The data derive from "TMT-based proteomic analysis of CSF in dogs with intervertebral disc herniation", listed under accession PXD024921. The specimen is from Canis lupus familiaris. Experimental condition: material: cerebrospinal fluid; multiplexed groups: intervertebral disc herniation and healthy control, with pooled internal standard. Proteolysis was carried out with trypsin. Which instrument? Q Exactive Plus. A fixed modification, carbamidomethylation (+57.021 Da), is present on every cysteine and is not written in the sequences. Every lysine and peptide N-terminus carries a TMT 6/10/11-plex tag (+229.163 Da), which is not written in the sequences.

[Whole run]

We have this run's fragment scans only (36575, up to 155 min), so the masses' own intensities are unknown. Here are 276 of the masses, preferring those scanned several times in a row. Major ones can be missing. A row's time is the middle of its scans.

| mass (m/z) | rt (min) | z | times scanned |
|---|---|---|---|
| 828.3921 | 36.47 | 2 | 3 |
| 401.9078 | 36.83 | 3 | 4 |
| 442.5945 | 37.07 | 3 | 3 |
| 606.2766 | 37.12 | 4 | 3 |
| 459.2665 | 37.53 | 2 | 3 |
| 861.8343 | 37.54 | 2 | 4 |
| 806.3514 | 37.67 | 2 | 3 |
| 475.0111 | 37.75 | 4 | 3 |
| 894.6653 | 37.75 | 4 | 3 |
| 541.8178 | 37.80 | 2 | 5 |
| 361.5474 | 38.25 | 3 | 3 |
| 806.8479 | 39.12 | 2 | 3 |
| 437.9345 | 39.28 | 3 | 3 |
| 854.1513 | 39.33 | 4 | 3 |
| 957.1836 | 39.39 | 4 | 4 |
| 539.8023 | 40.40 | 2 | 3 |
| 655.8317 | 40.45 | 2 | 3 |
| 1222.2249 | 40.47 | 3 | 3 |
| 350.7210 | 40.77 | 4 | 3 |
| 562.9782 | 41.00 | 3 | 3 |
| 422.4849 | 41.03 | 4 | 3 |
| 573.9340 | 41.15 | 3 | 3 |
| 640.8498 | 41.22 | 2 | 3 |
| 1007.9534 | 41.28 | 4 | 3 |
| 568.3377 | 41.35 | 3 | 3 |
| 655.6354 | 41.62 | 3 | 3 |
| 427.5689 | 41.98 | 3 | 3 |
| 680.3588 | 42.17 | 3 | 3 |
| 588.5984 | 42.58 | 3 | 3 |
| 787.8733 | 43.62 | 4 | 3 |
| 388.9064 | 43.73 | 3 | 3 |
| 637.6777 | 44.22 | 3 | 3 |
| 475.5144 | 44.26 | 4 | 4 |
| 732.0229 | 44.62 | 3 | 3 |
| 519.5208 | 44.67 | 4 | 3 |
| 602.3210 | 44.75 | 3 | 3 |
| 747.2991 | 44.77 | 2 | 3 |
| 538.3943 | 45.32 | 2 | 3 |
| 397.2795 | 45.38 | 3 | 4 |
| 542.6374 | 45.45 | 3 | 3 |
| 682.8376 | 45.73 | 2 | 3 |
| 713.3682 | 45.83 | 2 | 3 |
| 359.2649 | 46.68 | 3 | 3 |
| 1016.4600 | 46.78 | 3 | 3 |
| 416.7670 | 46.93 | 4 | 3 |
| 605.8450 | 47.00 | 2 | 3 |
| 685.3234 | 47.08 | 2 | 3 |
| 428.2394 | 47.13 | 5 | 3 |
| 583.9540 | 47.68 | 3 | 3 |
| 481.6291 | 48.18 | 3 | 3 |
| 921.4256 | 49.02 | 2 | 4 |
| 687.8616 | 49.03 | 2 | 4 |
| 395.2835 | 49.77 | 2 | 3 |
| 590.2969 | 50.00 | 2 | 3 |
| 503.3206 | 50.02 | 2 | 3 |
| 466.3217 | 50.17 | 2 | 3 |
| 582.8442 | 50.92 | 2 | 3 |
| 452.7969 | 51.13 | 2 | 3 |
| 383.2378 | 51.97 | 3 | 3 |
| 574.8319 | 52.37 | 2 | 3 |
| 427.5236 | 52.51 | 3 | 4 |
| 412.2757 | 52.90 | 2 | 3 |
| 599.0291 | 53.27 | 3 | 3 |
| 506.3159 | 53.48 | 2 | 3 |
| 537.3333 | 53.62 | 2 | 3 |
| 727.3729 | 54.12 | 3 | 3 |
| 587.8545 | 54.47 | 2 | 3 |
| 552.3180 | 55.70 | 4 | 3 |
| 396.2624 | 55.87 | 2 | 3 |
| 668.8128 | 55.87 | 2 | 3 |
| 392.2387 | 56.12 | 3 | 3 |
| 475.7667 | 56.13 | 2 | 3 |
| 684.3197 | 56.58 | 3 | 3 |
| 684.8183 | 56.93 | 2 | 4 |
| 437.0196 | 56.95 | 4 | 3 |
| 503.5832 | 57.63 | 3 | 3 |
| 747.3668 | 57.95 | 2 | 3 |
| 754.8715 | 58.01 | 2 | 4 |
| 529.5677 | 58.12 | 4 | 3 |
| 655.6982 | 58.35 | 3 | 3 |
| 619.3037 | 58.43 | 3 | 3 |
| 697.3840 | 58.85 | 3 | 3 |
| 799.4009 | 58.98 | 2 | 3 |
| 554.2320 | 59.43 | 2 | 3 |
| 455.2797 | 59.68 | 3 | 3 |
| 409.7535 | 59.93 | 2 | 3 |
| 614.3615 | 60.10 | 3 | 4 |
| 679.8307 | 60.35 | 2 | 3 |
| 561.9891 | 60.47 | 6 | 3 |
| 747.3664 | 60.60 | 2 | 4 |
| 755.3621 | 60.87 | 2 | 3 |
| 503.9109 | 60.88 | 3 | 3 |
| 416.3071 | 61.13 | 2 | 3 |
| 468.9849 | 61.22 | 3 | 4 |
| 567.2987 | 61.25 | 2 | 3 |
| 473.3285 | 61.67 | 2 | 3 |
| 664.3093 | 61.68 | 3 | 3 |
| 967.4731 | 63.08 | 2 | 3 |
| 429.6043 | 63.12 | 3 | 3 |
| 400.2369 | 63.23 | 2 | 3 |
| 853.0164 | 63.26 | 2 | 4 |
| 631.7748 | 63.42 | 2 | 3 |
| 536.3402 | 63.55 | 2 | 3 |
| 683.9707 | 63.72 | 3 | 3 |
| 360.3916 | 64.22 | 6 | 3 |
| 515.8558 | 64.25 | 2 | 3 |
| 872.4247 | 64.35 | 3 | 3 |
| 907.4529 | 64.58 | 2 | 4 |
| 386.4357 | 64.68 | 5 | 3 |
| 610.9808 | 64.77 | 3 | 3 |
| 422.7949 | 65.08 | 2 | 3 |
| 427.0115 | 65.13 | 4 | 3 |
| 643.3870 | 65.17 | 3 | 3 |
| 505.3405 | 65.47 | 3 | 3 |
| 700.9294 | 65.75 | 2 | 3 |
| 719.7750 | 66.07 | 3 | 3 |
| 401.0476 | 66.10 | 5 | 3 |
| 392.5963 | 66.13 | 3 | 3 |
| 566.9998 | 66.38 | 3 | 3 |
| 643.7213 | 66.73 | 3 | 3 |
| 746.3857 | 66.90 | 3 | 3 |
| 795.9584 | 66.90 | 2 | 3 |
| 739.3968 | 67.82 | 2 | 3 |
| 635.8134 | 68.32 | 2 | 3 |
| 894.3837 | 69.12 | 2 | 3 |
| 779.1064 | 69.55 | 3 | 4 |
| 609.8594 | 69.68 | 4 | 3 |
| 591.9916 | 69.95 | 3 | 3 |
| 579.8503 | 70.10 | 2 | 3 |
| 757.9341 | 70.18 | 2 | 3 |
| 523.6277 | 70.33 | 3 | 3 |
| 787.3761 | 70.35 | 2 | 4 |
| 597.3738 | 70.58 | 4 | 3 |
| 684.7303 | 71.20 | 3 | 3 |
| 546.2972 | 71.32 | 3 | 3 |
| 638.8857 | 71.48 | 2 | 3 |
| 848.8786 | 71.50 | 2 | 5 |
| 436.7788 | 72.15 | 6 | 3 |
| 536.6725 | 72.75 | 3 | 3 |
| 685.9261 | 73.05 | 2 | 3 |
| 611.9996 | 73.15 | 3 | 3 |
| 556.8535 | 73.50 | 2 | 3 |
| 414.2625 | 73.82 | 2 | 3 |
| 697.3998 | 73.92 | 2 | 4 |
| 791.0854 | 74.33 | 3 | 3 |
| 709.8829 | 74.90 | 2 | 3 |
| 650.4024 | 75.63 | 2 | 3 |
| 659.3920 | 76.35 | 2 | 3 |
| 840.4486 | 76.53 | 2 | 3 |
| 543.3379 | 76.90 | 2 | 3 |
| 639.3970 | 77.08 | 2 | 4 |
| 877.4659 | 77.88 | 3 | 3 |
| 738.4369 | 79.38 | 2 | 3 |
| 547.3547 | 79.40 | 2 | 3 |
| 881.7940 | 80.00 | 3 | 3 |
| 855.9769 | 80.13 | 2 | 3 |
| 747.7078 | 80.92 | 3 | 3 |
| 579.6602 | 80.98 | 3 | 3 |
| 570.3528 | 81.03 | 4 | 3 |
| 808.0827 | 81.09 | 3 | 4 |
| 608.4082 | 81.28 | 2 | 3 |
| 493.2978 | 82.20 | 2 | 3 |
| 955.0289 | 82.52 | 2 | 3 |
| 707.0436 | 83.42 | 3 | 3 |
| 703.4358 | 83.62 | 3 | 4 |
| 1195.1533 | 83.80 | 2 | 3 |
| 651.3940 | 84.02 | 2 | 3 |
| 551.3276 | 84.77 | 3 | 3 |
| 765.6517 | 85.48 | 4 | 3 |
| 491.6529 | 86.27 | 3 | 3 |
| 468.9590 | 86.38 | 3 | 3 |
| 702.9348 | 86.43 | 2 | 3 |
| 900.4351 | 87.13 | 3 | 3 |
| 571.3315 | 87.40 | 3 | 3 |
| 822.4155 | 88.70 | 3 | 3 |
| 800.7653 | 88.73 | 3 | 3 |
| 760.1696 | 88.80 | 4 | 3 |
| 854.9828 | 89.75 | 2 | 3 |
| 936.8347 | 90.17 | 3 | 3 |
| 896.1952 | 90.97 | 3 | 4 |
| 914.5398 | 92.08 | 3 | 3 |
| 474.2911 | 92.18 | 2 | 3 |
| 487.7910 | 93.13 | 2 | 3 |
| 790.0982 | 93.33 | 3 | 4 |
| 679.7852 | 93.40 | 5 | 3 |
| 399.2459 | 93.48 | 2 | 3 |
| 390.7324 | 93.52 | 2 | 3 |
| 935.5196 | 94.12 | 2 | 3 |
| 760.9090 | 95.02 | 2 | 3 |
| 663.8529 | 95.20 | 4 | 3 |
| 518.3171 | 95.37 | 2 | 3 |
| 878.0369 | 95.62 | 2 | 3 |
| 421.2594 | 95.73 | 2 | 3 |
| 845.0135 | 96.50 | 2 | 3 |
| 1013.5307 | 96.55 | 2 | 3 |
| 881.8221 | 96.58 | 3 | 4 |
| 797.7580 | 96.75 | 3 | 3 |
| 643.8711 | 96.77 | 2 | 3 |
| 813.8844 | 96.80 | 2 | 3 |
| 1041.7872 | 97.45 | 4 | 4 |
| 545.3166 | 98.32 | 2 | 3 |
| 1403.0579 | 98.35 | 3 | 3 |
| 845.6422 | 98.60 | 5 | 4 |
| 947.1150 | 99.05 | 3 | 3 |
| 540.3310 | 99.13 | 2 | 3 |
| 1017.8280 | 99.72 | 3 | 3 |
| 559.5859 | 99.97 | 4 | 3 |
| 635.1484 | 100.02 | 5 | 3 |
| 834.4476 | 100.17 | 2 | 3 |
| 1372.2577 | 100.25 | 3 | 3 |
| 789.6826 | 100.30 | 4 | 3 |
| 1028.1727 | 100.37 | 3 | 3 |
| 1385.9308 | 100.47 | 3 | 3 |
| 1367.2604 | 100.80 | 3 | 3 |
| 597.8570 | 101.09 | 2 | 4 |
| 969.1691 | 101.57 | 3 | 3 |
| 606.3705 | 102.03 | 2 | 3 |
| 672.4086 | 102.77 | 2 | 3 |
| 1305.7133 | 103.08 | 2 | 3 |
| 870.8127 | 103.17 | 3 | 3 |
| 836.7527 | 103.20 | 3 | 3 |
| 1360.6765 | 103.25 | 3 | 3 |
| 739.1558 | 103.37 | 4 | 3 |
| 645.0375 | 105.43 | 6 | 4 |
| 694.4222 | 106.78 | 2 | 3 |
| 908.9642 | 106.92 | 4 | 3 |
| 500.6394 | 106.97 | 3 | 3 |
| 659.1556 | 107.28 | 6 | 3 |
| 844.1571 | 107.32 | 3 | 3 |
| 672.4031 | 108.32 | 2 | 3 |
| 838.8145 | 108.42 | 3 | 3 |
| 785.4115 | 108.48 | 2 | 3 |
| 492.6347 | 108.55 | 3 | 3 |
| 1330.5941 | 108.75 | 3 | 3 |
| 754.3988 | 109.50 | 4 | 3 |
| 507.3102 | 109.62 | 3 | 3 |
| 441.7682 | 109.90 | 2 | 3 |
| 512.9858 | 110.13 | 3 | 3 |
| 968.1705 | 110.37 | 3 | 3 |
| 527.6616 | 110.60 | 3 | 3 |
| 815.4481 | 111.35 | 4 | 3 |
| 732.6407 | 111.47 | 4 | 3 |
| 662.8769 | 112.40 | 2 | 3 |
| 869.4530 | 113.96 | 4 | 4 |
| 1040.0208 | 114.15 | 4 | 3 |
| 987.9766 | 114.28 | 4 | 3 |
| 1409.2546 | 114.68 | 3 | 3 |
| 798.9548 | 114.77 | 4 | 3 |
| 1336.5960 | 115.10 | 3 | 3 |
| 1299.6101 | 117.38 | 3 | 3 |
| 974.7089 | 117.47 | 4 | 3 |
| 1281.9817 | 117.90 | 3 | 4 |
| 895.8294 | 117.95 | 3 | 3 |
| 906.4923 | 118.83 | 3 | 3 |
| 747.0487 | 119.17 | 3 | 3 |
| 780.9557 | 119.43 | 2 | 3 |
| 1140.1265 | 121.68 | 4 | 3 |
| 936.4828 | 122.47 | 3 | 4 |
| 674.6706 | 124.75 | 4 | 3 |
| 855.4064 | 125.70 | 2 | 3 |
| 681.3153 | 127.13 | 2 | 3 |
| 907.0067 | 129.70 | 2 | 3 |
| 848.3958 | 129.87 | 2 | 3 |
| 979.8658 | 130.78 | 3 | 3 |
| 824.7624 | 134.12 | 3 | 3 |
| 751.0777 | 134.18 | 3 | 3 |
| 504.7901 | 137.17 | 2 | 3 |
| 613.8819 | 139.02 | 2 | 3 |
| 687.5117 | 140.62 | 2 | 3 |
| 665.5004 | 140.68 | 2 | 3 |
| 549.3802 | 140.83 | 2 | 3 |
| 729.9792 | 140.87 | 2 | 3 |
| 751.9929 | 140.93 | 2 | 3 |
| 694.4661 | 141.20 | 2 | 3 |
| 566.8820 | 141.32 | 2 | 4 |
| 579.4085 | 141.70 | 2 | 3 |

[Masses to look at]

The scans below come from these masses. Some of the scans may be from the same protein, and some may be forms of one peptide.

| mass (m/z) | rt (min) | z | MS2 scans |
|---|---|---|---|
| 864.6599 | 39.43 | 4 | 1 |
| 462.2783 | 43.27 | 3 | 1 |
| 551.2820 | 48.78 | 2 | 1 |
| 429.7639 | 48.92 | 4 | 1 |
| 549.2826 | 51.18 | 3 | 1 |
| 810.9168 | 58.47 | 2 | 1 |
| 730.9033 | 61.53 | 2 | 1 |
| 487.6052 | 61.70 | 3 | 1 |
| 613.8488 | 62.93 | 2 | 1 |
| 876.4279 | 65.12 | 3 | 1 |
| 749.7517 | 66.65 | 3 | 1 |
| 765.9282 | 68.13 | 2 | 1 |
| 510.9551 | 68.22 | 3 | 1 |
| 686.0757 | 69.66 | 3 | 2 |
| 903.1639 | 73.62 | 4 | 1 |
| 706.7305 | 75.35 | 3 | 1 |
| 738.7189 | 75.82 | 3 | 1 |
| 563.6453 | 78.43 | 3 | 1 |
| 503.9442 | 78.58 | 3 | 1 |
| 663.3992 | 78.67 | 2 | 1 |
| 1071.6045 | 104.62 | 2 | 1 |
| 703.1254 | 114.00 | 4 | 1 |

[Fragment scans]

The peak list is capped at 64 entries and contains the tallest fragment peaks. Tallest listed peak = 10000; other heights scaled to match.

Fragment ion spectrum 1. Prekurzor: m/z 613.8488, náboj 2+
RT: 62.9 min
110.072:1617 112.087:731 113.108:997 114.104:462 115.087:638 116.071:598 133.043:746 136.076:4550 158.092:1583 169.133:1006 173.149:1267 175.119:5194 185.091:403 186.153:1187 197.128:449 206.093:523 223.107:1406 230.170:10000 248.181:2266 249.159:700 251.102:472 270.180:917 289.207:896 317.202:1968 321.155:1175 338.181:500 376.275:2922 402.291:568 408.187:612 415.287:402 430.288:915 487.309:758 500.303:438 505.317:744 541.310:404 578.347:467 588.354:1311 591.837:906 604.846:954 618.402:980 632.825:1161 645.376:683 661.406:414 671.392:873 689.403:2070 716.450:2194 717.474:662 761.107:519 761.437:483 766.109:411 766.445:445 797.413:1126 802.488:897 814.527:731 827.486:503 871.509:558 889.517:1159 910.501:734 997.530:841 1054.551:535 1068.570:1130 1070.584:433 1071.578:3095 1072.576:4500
Sequence: SIGTTLSYR (confidence 99%)
Protein: Complement component 4 binding protein alpha (LOC100855476, A0A8C0YYV5)
Peak labels: 112.09 imm R-NH3; 136.08 imm Y; 158.09 y1-NH3; 175.12 y1; 230.17 whole tag; 289.21 a1; 317.20 b1; 321.16 y2-NH3; 338.18 y2; 402.29 a2; 408.19 y3-NH3; 430.29 b2; 487.31 b3; 588.35 b4; 604.85 precursor-H2O++; 661.41 a5; 671.39 b5-H2O; 689.40 b5; 797.41 y7; 802.49 b6; 871.51 b7-H2O; 889.52 b7; 910.50 y8

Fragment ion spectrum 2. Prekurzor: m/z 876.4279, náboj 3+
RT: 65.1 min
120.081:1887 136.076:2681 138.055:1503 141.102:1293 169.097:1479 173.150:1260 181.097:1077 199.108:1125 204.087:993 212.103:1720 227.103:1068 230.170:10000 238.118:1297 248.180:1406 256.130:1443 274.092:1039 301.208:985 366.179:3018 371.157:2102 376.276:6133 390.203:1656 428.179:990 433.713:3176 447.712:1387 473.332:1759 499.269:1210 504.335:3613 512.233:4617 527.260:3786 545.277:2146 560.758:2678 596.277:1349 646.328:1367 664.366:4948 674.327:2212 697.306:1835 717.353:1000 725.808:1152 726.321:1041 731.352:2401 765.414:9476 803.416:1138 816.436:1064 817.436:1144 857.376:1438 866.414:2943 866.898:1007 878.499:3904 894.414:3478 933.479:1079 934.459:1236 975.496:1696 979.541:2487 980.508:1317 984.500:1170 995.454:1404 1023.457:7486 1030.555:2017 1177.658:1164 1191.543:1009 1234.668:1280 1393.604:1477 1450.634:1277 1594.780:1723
Sequence: CHFGYEPASDGPTTLTCQK (confidence 99%)
Protein: Complement component 4 binding protein alpha (LOC100855476, A0A8C0YYV5)
Peak labels: 120.08 imm F; 136.08 imm Y; 141.10 PA-CO internal; 169.10 PA internal; 181.10 PT-H2O internal; 199.11 PT internal; 227.10 EP internal; 230.17 whole tag; 238.12 PAS-H2O internal; 256.13 PAS internal; 366.18 b4++; 371.16 PASD internal; 376.28 y1; 390.20 b1; 428.18 PASDG internal; 447.71 b5++; 499.27 a2; 504.34 y2; 512.23 b6++; 527.26 b2; 560.76 b7++; 596.28 b8++; 646.33 a3; 664.37 y3; 674.33 b3; 697.31 b10++; 731.35 b4; 765.41 y4; 866.41 a5; 878.50 y5; 894.41 b5; 979.54 y6; 1023.46 b6; 1191.54 b8; 1234.67 y9; 1393.60 b10; 1450.63 b11

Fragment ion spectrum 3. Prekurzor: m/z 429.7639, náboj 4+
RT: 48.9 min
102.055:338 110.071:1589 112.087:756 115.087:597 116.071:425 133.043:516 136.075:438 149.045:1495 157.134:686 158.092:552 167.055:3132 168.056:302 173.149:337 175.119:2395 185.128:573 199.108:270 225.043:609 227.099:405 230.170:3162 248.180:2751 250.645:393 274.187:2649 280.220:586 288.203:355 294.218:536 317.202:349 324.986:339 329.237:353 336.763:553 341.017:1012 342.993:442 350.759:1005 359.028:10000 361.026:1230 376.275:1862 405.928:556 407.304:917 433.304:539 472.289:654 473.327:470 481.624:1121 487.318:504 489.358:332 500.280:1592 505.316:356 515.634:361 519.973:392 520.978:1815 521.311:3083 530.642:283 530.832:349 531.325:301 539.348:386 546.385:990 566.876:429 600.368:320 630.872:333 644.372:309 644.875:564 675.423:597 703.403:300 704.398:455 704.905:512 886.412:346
Sequence: KIICSRPEVR (confidence 99%)
Protein: Complement component 4 binding protein alpha (LOC100855476, A0A8C0YYV5)
Peak labels: 102.06 imm E; 112.09 imm R-NH3; 133.04 imm C(cam); 158.09 y1-NH3; 175.12 y1; 230.17 whole tag; 250.65 y4++; 274.19 y2; 294.22 b1++; 350.76 b2++; 407.30 b3++; 481.62 b8+++; 487.32 b4++; 500.28 y4; 530.83 b5++; 600.37 b6-NH3++; 886.41 y7-NH3

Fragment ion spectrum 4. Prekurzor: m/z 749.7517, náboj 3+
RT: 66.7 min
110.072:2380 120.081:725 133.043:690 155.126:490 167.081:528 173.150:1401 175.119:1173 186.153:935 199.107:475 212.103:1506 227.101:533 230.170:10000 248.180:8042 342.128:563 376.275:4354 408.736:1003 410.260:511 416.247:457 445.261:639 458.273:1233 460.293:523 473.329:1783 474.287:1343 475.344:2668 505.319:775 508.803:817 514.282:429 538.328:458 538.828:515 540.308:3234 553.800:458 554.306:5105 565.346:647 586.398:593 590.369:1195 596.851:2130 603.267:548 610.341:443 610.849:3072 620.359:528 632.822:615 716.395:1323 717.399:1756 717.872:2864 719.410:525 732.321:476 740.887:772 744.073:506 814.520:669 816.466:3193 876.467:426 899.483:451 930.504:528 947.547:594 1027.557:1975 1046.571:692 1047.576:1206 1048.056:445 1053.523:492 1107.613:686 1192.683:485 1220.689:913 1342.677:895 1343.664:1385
Sequence: KTMQCLPNPEDVK (confidence 99%)
Protein: Complement component 4 binding protein alpha (LOC100855476, A0A8C0YYV5)
Peak labels: 133.04 imm C(cam); 230.17 whole tag; 342.13 PED internal; 376.28 y1; 408.74 y5++; 410.26 b3++; 474.29 b4++; 475.34 y2; 514.28 y7++; 554.31 b5++; 590.37 y3; 610.85 b6++; 716.40 b8++; 719.41 y4; 744.07 precursor-NH3+++; 816.47 y5; 930.50 y6; 1027.56 y7; 1107.61 b5; 1220.69 b6

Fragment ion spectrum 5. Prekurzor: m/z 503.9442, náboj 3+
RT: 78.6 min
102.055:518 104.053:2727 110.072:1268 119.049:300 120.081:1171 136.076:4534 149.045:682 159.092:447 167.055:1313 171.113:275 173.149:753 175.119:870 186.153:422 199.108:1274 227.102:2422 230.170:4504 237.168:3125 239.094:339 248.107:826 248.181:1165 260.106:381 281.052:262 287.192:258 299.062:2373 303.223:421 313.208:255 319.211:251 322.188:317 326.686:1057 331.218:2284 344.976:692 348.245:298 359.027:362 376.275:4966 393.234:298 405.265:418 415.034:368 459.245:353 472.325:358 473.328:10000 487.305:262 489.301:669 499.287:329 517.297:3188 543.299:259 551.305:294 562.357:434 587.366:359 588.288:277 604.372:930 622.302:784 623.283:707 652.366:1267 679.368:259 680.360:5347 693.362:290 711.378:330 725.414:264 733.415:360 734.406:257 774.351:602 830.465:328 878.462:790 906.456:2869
Sequence: TWYPEMPK (confidence 99%)
Protein: Complement component 4 binding protein alpha (LOC100855476, A0A8C0YYV5)
Peak labels: 102.06 imm E; 104.05 imm M; 136.08 imm Y; 159.09 imm W; 199.11 PE-CO internal; 227.10 PE internal; 230.17 whole tag; 237.17 y2++; 303.22 a1; 331.22 b1; 376.28 y1; 473.33 y2; 489.30 a2; 499.29 b2-H2O; 517.30 b2; 604.37 y3; 652.37 a3; 680.36 b3; 733.42 y4; 830.47 y5; 878.46 a5; 906.46 b5

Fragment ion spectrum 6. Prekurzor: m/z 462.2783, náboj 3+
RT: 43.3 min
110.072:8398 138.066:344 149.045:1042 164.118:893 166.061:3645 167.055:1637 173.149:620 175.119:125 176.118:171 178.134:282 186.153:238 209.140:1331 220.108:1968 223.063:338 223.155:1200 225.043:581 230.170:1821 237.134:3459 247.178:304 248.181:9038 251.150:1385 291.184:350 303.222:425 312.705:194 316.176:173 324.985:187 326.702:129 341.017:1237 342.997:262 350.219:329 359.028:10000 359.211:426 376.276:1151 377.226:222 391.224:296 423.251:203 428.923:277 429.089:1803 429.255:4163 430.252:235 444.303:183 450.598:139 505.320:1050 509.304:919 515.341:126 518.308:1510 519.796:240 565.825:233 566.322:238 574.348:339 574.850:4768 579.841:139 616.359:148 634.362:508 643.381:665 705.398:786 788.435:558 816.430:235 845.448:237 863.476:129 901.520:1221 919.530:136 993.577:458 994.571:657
Sequence: VHLTAEEK (confidence 55%); alternatively other (confidence 45%)
Protein: Hemoglobin subunit beta (HBB, P60524) (or a close relative), if the peptide is right
Peak labels: 110.07 imm H; 230.17 whole tag; 376.28 y1; 505.32 y2; 519.80 y7-H2O++; 634.36 y3; 705.40 y4; 788.44 y5-H2O; 901.52 y6-H2O; 919.53 y6

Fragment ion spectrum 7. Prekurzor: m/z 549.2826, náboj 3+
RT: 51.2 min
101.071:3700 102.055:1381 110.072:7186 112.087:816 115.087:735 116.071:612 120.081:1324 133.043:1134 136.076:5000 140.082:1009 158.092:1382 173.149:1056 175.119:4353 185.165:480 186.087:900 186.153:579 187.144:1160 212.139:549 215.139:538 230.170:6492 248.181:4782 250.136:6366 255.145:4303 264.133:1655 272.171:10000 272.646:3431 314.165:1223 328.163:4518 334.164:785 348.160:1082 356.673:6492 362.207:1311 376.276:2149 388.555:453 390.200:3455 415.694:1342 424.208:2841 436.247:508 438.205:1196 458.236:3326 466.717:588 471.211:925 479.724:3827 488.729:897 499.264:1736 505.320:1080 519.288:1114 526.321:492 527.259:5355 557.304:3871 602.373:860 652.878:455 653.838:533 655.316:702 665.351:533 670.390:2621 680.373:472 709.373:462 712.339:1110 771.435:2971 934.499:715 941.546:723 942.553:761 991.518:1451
Sequence: CHQGYTLVGEPR (confidence 99%)
Protein: Complement component 4 binding protein alpha (LOC100855476, A0A8C0YYV5)
Peak labels: 101.07 imm Q; 102.06 imm E; 110.07 imm H; 112.09 imm R-NH3; 133.04 imm C(cam); 136.08 imm Y; 158.09 y1-NH3; 175.12 y1; 186.09 QG internal; 187.14 TL-CO internal; 215.14 TL internal; 230.17 whole tag; 255.15 y2-NH3; 264.13 b2++; 272.17 y2; 328.16 b3++; 348.16 b4-NH3++; 356.67 b4++; 362.21 a1; 390.20 b1; 438.21 b5++; 458.24 y4; 479.72 b6-H2O++; 488.73 b6++; 499.26 a2; 527.26 b2; 557.30 y5; 655.32 b3; 670.39 y6; 712.34 b4; 771.44 y7; 934.50 y8; 991.52 y9

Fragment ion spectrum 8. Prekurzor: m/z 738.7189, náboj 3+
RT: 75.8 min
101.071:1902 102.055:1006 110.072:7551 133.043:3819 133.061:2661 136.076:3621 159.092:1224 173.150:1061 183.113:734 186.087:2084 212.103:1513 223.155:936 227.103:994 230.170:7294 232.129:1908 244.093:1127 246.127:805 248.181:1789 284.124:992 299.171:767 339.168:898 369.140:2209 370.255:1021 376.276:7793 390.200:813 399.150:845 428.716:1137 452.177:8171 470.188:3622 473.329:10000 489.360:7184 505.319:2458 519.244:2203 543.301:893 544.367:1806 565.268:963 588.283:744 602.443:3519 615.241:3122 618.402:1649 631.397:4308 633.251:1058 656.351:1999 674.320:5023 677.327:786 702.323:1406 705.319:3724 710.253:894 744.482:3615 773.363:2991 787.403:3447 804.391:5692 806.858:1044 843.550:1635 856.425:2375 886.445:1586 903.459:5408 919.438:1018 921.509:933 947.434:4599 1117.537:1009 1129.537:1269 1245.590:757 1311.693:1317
Sequence: CEWVVPEGCEHILK (confidence 99%)
Protein: Complement component 4 binding protein alpha (LOC100855476, A0A8C0YYV5)
Peak labels: 102.06 imm E; 110.07 imm H; 133.04 imm C(cam); 159.09 imm W; 230.17 whole tag; 284.12 PEG internal; 370.26 y4++; 376.28 y1; 390.20 b1; 489.36 y2; 519.24 b2; 543.30 y7++; 602.44 y3; 656.35 y9++; 677.33 a3; 705.32 b3; 710.25 PEGCEH internal; 804.39 b4; 806.86 b11++; 903.46 b5; 1311.69 y9
Likely co-fragmented peptide: DNENAINEYSSELEK (3+), giving 505.32 y2; 588.28 b3; 618.40 y3; 702.32 b4; 773.36 b5; 886.45 b6; 921.51 y6; 1129.54 b8

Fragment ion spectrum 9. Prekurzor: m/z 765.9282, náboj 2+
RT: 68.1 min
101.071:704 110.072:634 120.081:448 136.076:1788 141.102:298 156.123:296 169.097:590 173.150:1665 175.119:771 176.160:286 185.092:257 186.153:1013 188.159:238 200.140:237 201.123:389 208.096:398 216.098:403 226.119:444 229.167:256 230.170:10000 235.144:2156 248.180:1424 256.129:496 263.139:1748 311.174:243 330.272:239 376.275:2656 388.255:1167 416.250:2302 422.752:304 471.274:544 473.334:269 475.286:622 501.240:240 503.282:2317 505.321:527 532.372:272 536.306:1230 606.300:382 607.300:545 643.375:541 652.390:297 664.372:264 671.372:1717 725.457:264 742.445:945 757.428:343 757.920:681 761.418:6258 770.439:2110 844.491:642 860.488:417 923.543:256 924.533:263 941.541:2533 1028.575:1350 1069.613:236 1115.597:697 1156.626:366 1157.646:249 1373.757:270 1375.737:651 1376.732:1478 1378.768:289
Sequence: WSPAVPQCK (confidence 99%)
Protein: Complement component 4 binding protein alpha (LOC100855476, A0A8C0YYV5)
Peak labels: 101.07 imm Q; 230.17 whole tag; 256.13 SPA internal; 376.28 y1; 388.26 a1; 416.25 b1; 475.29 a2; 503.28 b2; 536.31 y2; 643.38 a4; 671.37 b4; 742.45 a5; 761.42 y4; 770.44 b5; 860.49 y5; 1028.58 y7

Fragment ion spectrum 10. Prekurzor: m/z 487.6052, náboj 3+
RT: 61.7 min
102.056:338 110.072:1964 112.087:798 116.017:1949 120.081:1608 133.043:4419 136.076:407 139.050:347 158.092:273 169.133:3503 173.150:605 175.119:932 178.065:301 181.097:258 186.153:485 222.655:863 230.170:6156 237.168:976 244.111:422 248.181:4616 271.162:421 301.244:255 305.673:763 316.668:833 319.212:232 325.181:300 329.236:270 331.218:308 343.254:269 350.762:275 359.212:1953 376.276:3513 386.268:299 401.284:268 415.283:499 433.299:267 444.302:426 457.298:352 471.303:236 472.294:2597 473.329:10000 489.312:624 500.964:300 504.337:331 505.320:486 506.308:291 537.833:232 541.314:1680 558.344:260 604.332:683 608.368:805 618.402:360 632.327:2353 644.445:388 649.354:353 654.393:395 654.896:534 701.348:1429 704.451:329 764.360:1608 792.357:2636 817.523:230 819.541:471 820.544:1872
Sequence: EICCPVPK (confidence 98%)
Protein: Complement component 4 binding protein alpha (LOC100855476, A0A8C0YYV5)
Peak labels: 102.06 imm E; 133.04 imm C(cam); 230.17 whole tag; 237.17 y2++; 331.22 a1; 359.21 b1; 376.28 y1; 444.30 a2; 472.29 b2; 473.33 y2; 604.33 a3; 632.33 b3; 764.36 a4; 792.36 b4

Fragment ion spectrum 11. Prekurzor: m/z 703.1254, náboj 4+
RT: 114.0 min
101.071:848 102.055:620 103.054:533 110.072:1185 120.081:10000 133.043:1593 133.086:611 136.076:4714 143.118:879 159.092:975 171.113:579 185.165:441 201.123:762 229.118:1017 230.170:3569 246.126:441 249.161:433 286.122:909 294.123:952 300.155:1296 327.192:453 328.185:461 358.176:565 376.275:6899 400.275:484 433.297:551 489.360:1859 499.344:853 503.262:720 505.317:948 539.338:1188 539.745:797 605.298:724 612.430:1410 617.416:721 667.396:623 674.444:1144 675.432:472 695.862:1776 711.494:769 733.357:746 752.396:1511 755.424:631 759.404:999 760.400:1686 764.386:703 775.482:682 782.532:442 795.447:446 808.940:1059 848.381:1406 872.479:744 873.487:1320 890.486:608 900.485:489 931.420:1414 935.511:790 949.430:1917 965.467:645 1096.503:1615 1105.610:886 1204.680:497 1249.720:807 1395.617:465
Sequence: unassigned

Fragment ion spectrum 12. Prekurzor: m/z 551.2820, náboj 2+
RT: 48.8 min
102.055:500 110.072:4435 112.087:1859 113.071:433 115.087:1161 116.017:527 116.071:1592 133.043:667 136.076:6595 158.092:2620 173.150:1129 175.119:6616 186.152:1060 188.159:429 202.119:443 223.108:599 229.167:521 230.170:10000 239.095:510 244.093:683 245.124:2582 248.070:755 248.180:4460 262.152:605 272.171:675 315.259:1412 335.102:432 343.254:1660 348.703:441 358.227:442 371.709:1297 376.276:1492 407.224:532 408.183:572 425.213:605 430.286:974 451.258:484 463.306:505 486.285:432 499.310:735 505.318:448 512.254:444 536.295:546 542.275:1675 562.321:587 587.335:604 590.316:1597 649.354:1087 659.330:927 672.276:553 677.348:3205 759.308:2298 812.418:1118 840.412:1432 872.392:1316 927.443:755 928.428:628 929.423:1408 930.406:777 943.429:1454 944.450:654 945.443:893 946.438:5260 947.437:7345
Sequence: LSCSYSR (confidence 99%)
Protein: Complement component 4 binding protein alpha (LOC100855476, A0A8C0YYV5)
Peak labels: 112.09 imm R-NH3; 133.04 imm C(cam); 136.08 imm Y; 158.09 y1-NH3; 175.12 y1; 230.17 whole tag; 245.12 y2-NH3; 262.15 y2; 315.26 a1; 335.10 SCS internal; 343.25 b1; 408.18 y3-NH3; 425.21 y3; 430.29 b2; 542.28 precursor-H2O++; 562.32 a3; 590.32 b3; 649.35 a4; 672.28 y5; 677.35 b4; 759.31 y6; 812.42 a5; 840.41 b5; 927.44 b6

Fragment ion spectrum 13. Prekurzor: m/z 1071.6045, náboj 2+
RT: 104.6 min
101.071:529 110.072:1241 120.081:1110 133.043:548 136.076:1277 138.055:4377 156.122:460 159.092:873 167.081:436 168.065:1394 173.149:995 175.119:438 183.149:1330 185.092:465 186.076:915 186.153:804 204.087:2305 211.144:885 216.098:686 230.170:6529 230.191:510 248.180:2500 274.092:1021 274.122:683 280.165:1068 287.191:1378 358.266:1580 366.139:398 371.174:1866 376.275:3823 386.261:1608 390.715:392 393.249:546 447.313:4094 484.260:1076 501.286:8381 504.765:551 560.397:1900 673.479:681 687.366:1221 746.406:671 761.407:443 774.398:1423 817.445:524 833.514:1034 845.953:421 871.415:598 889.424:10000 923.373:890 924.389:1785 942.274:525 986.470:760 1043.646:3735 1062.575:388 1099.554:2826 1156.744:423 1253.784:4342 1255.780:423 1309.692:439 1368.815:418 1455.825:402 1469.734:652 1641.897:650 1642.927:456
Sequence: GVDWSDPLPLCIIAK (confidence 99%)
Protein: Complement component 4 binding protein alpha (LOC100855476, A0A8C0YYV5)
Peak labels: 133.04 imm C(cam); 159.09 imm W; 183.15 PL-CO internal; 211.14 PL internal; 230.17 whole tag; 274.12 LC internal; 287.19 b1; 358.27 a2; 371.17 PLC internal; 376.28 y1; 386.26 b2; 447.31 y2; 484.26 LPLC internal; 501.29 b3; 560.40 y3; 673.48 y4; 687.37 b4; 746.41 a5; 774.40 b5; 833.51 y5; 871.42 b6-H2O; 889.42 b6; 986.47 b7; 1043.65 y7; 1099.55 b8; 1253.78 y9; 1309.69 b10; 1368.82 y10; 1469.73 b11

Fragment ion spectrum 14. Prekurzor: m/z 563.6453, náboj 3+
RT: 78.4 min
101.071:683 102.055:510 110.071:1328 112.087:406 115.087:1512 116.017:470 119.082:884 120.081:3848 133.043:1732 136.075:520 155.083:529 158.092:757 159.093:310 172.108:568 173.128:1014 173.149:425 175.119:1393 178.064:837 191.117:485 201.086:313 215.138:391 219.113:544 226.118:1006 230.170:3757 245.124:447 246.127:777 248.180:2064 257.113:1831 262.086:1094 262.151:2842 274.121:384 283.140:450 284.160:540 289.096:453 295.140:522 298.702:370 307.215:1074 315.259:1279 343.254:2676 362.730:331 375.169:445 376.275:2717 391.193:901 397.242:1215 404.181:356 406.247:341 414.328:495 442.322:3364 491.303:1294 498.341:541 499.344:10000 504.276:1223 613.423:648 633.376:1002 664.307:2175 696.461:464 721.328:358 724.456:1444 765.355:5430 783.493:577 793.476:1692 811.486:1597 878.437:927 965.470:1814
Sequence: LVGPQSITCLESR (confidence 99%)
Protein: Complement component 4 binding protein alpha (LOC100855476, A0A8C0YYV5)
Peak labels: 101.07 imm Q; 102.06 imm E; 112.09 imm R-NH3; 133.04 imm C(cam); 155.08 GP internal; 158.09 y1-NH3; 175.12 y1; 215.14 IT internal; 226.12 PQ internal; 230.17 whole tag; 245.12 y2-NH3; 246.13 CL-CO internal; 262.09 TC internal; 262.15 y2; 274.12 CL internal; 283.14 GPQ internal; 315.26 a1; 343.25 b1; 375.17 ITC internal; 391.19 y3; 414.33 a2; 442.32 b2; 499.34 b3; 504.28 y4; 664.31 y5; 696.46 a5; 724.46 b5; 765.36 y6; 783.49 a6; 793.48 b6-H2O; 811.49 b6; 878.44 y7; 965.47 y8

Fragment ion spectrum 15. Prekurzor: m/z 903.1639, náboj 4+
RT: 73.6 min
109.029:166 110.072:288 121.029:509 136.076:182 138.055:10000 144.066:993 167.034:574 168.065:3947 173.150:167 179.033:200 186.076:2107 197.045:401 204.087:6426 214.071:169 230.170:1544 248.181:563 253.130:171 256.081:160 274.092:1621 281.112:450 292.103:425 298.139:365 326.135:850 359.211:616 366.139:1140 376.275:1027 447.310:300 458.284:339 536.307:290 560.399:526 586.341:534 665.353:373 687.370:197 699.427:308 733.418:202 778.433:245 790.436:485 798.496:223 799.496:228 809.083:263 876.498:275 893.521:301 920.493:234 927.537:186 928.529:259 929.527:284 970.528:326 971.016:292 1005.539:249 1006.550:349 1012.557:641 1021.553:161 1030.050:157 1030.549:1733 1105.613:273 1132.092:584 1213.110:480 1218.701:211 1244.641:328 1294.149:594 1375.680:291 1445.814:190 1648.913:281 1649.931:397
Sequence: N(HexNAc4Hex4NeuAc1)LTWTPHIECK as its M+1 isotope (confidence 90%)
Protein: Complement component 4 binding protein alpha (LOC100855476, A0A8C0YYV5)
Peak labels: 110.07 imm H; 138.06 HexNAc fragment oxonium; 144.07 HexNAc fragment oxonium; 168.07 HexNAc-2H2O oxonium; 186.08 HexNAc-H2O oxonium; 204.09 HexNAc oxonium; 230.17 whole tag; 274.09 NeuAc-H2O oxonium; 292.10 NeuAc oxonium; 366.14 HexHexNAc oxonium; 376.28 y1; 536.31 y2; 665.35 y3; 687.37 Y1+++; 778.43 y4; 809.08 Y3+++; 1012.56 y6; 1030.55 Y1++; 1132.09 Y2++; 1213.11 Y3++; 1294.15 Y4++

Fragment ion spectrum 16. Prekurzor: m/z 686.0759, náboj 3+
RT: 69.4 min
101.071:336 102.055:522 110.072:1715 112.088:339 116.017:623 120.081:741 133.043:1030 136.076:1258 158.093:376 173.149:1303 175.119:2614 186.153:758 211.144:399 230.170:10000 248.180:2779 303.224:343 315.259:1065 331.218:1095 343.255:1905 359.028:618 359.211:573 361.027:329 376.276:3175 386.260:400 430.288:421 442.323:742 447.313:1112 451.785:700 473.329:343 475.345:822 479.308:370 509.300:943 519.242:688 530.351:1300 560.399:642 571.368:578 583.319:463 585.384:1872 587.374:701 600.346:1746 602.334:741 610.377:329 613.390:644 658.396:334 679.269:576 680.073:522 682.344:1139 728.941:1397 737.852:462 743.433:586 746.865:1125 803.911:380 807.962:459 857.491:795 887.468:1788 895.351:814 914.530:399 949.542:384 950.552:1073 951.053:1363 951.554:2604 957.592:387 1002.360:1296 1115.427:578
Sequence: LVESGGDLVKPAGSLR (confidence 99%)
Protein: Ig-like domain-containing protein (A0A8C0M6M9)
Peak labels: 102.06 imm E; 112.09 imm R-NH3; 158.09 y1-NH3; 175.12 y1; 230.17 whole tag; 315.26 a1; 343.26 b1; 442.32 b2; 479.31 y7++; 571.37 b3; 583.32 y6-NH3; 585.38 y9++; 600.35 y6; 658.40 b4; 680.07 precursor-H2O+++; 728.94 b10++; 743.43 y13++; 807.96 y14++; 857.49 y15++; 887.47 b7

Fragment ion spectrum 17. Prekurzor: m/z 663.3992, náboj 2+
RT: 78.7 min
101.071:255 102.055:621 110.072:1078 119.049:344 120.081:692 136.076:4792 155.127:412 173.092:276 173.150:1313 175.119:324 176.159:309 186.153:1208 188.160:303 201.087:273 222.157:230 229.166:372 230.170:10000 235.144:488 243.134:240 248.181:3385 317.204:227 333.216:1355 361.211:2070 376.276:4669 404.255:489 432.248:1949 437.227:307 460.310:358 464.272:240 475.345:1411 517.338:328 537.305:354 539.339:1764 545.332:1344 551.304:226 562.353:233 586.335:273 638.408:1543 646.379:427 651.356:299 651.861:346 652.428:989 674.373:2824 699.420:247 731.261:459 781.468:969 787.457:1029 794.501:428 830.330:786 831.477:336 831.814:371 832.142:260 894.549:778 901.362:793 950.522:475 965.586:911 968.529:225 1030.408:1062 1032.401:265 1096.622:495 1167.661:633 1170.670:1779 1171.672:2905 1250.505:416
Sequence: MALEIYK (confidence 99%)
Protein: Complement component 4 binding protein alpha (LOC100855476, A0A8C0YYV5)
Peak labels: 102.06 imm E; 136.08 imm Y; 230.17 whole tag; 243.13 LE internal; 333.22 a1; 361.21 b1; 376.28 y1; 404.26 a2; 432.25 b2; 517.34 a3; 539.34 y2; 545.33 b3; 646.38 a4; 652.43 y3; 674.37 b4; 781.47 y4; 787.46 b5; 894.55 y5; 950.52 b6; 965.59 y6

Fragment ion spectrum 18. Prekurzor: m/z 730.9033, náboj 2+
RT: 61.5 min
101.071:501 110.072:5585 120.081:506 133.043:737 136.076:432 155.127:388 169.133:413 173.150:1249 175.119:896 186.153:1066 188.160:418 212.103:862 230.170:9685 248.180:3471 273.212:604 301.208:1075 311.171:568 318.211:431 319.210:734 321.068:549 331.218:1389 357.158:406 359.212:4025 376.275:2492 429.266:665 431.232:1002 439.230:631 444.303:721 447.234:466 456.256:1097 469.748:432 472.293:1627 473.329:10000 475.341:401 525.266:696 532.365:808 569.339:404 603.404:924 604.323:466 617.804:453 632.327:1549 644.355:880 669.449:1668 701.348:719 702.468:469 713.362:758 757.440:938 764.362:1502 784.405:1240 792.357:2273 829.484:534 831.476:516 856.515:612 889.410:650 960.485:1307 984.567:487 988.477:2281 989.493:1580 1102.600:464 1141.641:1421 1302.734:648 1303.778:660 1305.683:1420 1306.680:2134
The same neutral mass as scan 10, at another charge and at about the same time. The peaks in common include scan 10's b1, b2, b3, b4, y1 and y2.
Sequence: EICCPVPK (confidence 99%)
Protein: Complement component 4 binding protein alpha (LOC100855476, A0A8C0YYV5)
Peak labels: 133.04 imm C(cam); 230.17 whole tag; 331.22 a1; 357.16 CPV internal; 359.21 b1; 376.28 y1; 444.30 a2; 472.29 b2; 473.33 y2; 632.33 b3; 669.45 y4; 764.36 a4; 792.36 b4; 829.48 y5; 889.41 b5; 960.49 a6; 988.48 b6; 1102.60 y7

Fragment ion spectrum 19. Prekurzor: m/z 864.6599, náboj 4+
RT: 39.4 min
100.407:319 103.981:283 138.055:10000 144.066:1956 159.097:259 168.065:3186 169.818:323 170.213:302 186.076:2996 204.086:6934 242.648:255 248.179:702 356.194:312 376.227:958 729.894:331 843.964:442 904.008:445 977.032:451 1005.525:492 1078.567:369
Sequence: not identified

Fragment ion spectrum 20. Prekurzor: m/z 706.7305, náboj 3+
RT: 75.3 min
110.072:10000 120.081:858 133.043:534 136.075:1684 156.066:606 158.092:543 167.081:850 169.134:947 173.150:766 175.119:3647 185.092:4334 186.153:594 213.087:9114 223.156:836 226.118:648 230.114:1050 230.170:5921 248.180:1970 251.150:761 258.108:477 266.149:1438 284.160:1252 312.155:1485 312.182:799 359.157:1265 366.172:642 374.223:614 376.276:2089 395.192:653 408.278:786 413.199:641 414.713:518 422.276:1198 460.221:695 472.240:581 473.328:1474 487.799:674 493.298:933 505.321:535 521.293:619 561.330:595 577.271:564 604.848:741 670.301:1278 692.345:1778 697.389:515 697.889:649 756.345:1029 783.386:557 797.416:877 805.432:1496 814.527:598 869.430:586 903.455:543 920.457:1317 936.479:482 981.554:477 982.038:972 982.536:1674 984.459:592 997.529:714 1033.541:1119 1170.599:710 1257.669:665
Sequence: KQQMFSIGTTLSYR (confidence 90%)
Protein: Complement component 4 binding protein alpha (LOC100855476, A0A8C0YYV5)
Peak labels: 120.08 imm F; 136.08 imm Y; 158.09 y1-NH3; 175.12 y1; 230.17 whole tag; 422.28 b3++; 487.80 b4++; 561.33 b5++; 604.85 b6++; 797.42 y7; 997.53 y9

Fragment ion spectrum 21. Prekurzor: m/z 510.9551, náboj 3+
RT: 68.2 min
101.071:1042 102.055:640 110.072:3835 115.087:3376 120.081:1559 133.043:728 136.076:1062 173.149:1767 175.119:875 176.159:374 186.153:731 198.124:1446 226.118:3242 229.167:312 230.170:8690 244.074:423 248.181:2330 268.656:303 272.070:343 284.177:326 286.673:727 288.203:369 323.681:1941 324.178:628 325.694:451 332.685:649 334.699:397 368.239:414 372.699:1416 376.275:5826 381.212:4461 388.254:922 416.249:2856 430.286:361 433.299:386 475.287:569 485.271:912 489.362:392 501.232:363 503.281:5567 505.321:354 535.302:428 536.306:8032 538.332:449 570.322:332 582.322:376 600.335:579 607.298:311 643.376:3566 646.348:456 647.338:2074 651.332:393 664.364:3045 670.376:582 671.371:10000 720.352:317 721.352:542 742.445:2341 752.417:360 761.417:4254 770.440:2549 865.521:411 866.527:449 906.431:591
Same neutral mass as scan 9, in a different charge state and at about the same time. Shared peaks include that scan's b1, b2, b4, b5, y1, y2 and y4.
Sequence: WSPAVPQCK (confidence 99%)
Protein: Complement component 4 binding protein alpha (LOC100855476, A0A8C0YYV5)
Peak labels: 101.07 imm Q; 133.04 imm C(cam); 198.12 PQ-CO internal; 226.12 PQ internal; 230.17 whole tag; 268.66 y2++; 332.69 y3++; 372.70 y4-NH3++; 376.28 y1; 381.21 y4++; 388.25 a1; 416.25 b1; 475.29 a2; 485.27 b2-H2O; 503.28 b2; 536.31 y2; 582.32 b3-H2O; 600.34 b3; 643.38 a4; 647.34 y3-NH3; 664.36 y3; 671.37 b4; 742.45 a5; 761.42 y4; 770.44 b5

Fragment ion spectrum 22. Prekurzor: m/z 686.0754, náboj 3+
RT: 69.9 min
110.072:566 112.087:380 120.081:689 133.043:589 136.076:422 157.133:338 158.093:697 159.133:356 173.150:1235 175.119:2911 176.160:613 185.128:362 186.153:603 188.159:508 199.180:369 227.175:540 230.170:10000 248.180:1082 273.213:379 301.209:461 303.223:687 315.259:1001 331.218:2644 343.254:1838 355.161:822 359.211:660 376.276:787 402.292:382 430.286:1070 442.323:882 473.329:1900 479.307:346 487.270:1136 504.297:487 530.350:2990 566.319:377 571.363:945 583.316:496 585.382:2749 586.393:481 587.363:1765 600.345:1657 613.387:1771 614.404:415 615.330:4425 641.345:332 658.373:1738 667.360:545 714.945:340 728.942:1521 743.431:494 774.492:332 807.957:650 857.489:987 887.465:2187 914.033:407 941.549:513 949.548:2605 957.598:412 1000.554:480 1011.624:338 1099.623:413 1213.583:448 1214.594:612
The same precursor as scan 16. Recurring here: scan 16's b10++, y1, y6, y7++, y9++, y13++, y14++ and y15++.
Sequence: LVESGGDLVKPAGSLR (confidence 99%)
Protein: Ig-like domain-containing protein (A0A8C0M6M9)
Peak labels: 112.09 imm R-NH3; 158.09 y1-NH3; 175.12 y1; 230.17 whole tag; 315.26 a1; 343.25 b1; 442.32 b2; 479.31 y7++; 571.36 b3; 583.32 y6-NH3; 585.38 y9++; 600.35 y6; 728.94 b10++; 743.43 y13++; 807.96 y14++; 857.49 y15++; 887.47 b7; 941.55 b15++; 957.60 y7; 1000.55 b8; 1099.62 b9

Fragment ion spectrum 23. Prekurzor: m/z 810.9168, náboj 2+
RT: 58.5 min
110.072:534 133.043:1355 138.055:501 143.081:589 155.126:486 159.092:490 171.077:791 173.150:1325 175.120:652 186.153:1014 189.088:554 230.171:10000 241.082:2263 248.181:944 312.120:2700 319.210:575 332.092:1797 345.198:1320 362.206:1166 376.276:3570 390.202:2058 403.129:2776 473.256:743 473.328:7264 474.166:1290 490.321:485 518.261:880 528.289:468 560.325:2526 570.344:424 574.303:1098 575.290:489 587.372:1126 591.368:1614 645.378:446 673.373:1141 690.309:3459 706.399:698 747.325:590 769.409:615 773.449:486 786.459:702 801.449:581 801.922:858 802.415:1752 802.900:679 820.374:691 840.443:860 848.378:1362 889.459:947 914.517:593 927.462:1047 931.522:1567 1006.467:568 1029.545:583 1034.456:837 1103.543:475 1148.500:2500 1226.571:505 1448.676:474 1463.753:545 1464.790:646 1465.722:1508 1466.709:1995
Sequence: CQGDGTWNPK (confidence 99%)
Protein: Complement component 4 binding protein alpha (LOC100855476, A0A8C0YYV5)
Peak labels: 133.04 imm C(cam); 159.09 imm W; 230.17 whole tag; 362.21 a1; 376.28 y1; 390.20 b1; 473.33 y2; 518.26 b2; 570.34 y3-NH3; 587.37 y3; 690.31 b4; 747.33 b5; 773.45 y4; 848.38 b6; 931.52 y6; 1006.47 a7; 1034.46 b7; 1148.50 b8

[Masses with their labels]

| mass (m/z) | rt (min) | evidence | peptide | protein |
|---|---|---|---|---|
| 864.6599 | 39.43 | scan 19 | unlabelled | - |
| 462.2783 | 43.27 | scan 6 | VHLTAEEK (uncertain) | HBB (or a close relative), if the peptide is right |
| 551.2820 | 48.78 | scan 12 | LSCSYSR | Complement component 4 binding protein alpha (A0A8C0YYV5) |
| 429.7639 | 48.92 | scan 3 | KIICSRPEVR | Complement component 4 binding protein alpha (A0A8C0YYV5) |
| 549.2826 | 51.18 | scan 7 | CHQGYTLVGEPR | Complement component 4 binding protein alpha (A0A8C0YYV5) |
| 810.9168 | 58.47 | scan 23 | CQGDGTWNPK | Complement component 4 binding protein alpha (A0A8C0YYV5) |
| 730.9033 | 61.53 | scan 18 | EICCPVPK | Complement component 4 binding protein alpha (A0A8C0YYV5) |
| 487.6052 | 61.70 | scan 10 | EICCPVPK | Complement component 4 binding protein alpha (A0A8C0YYV5) |
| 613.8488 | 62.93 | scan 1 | SIGTTLSYR | Complement component 4 binding protein alpha (A0A8C0YYV5) |
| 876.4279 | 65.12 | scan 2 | CHFGYEPASDGPTTLTCQK | Complement component 4 binding protein alpha (A0A8C0YYV5) |
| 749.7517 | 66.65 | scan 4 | KTMQCLPNPEDVK | Complement component 4 binding protein alpha (A0A8C0YYV5) |
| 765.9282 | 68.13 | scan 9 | WSPAVPQCK | Complement component 4 binding protein alpha (A0A8C0YYV5) |
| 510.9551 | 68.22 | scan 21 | WSPAVPQCK | Complement component 4 binding protein alpha (A0A8C0YYV5) |
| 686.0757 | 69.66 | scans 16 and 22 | LVESGGDLVKPAGSLR | Ig-like domain-containing protein (A0A8C0M6M9) |
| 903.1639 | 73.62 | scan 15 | N(HexNAc4Hex4NeuAc1)LTWTPHIECK as its M+1 isotope | Complement component 4 binding protein alpha (A0A8C0YYV5) |
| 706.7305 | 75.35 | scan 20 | KQQMFSIGTTLSYR | Complement component 4 binding protein alpha (A0A8C0YYV5) |
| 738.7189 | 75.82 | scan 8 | CEWVVPEGCEHILK | Complement component 4 binding protein alpha (A0A8C0YYV5) |
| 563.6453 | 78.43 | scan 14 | LVGPQSITCLESR | Complement component 4 binding protein alpha (A0A8C0YYV5) |
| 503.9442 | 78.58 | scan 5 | TWYPEMPK | Complement component 4 binding protein alpha (A0A8C0YYV5) |
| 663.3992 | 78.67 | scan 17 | MALEIYK | Complement component 4 binding protein alpha (A0A8C0YYV5) |
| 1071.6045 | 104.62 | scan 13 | GVDWSDPLPLCIIAK | Complement component 4 binding protein alpha (A0A8C0YYV5) |
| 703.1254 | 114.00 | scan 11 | unlabelled | - |

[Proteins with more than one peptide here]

- Scans 1, 2, 3, 4, 5, 7, 8, 9, 10, 12, 13, 14, 15, 17, 18, 20, 21 and 23: 16 peptides of Complement component 4 binding protein alpha (LOC100855476, A0A8C0YYV5). These scans cover residues 166-180, 243-252, 327-378, 417-426, 463-490, 526-560 and 563-582 of its 606 residues.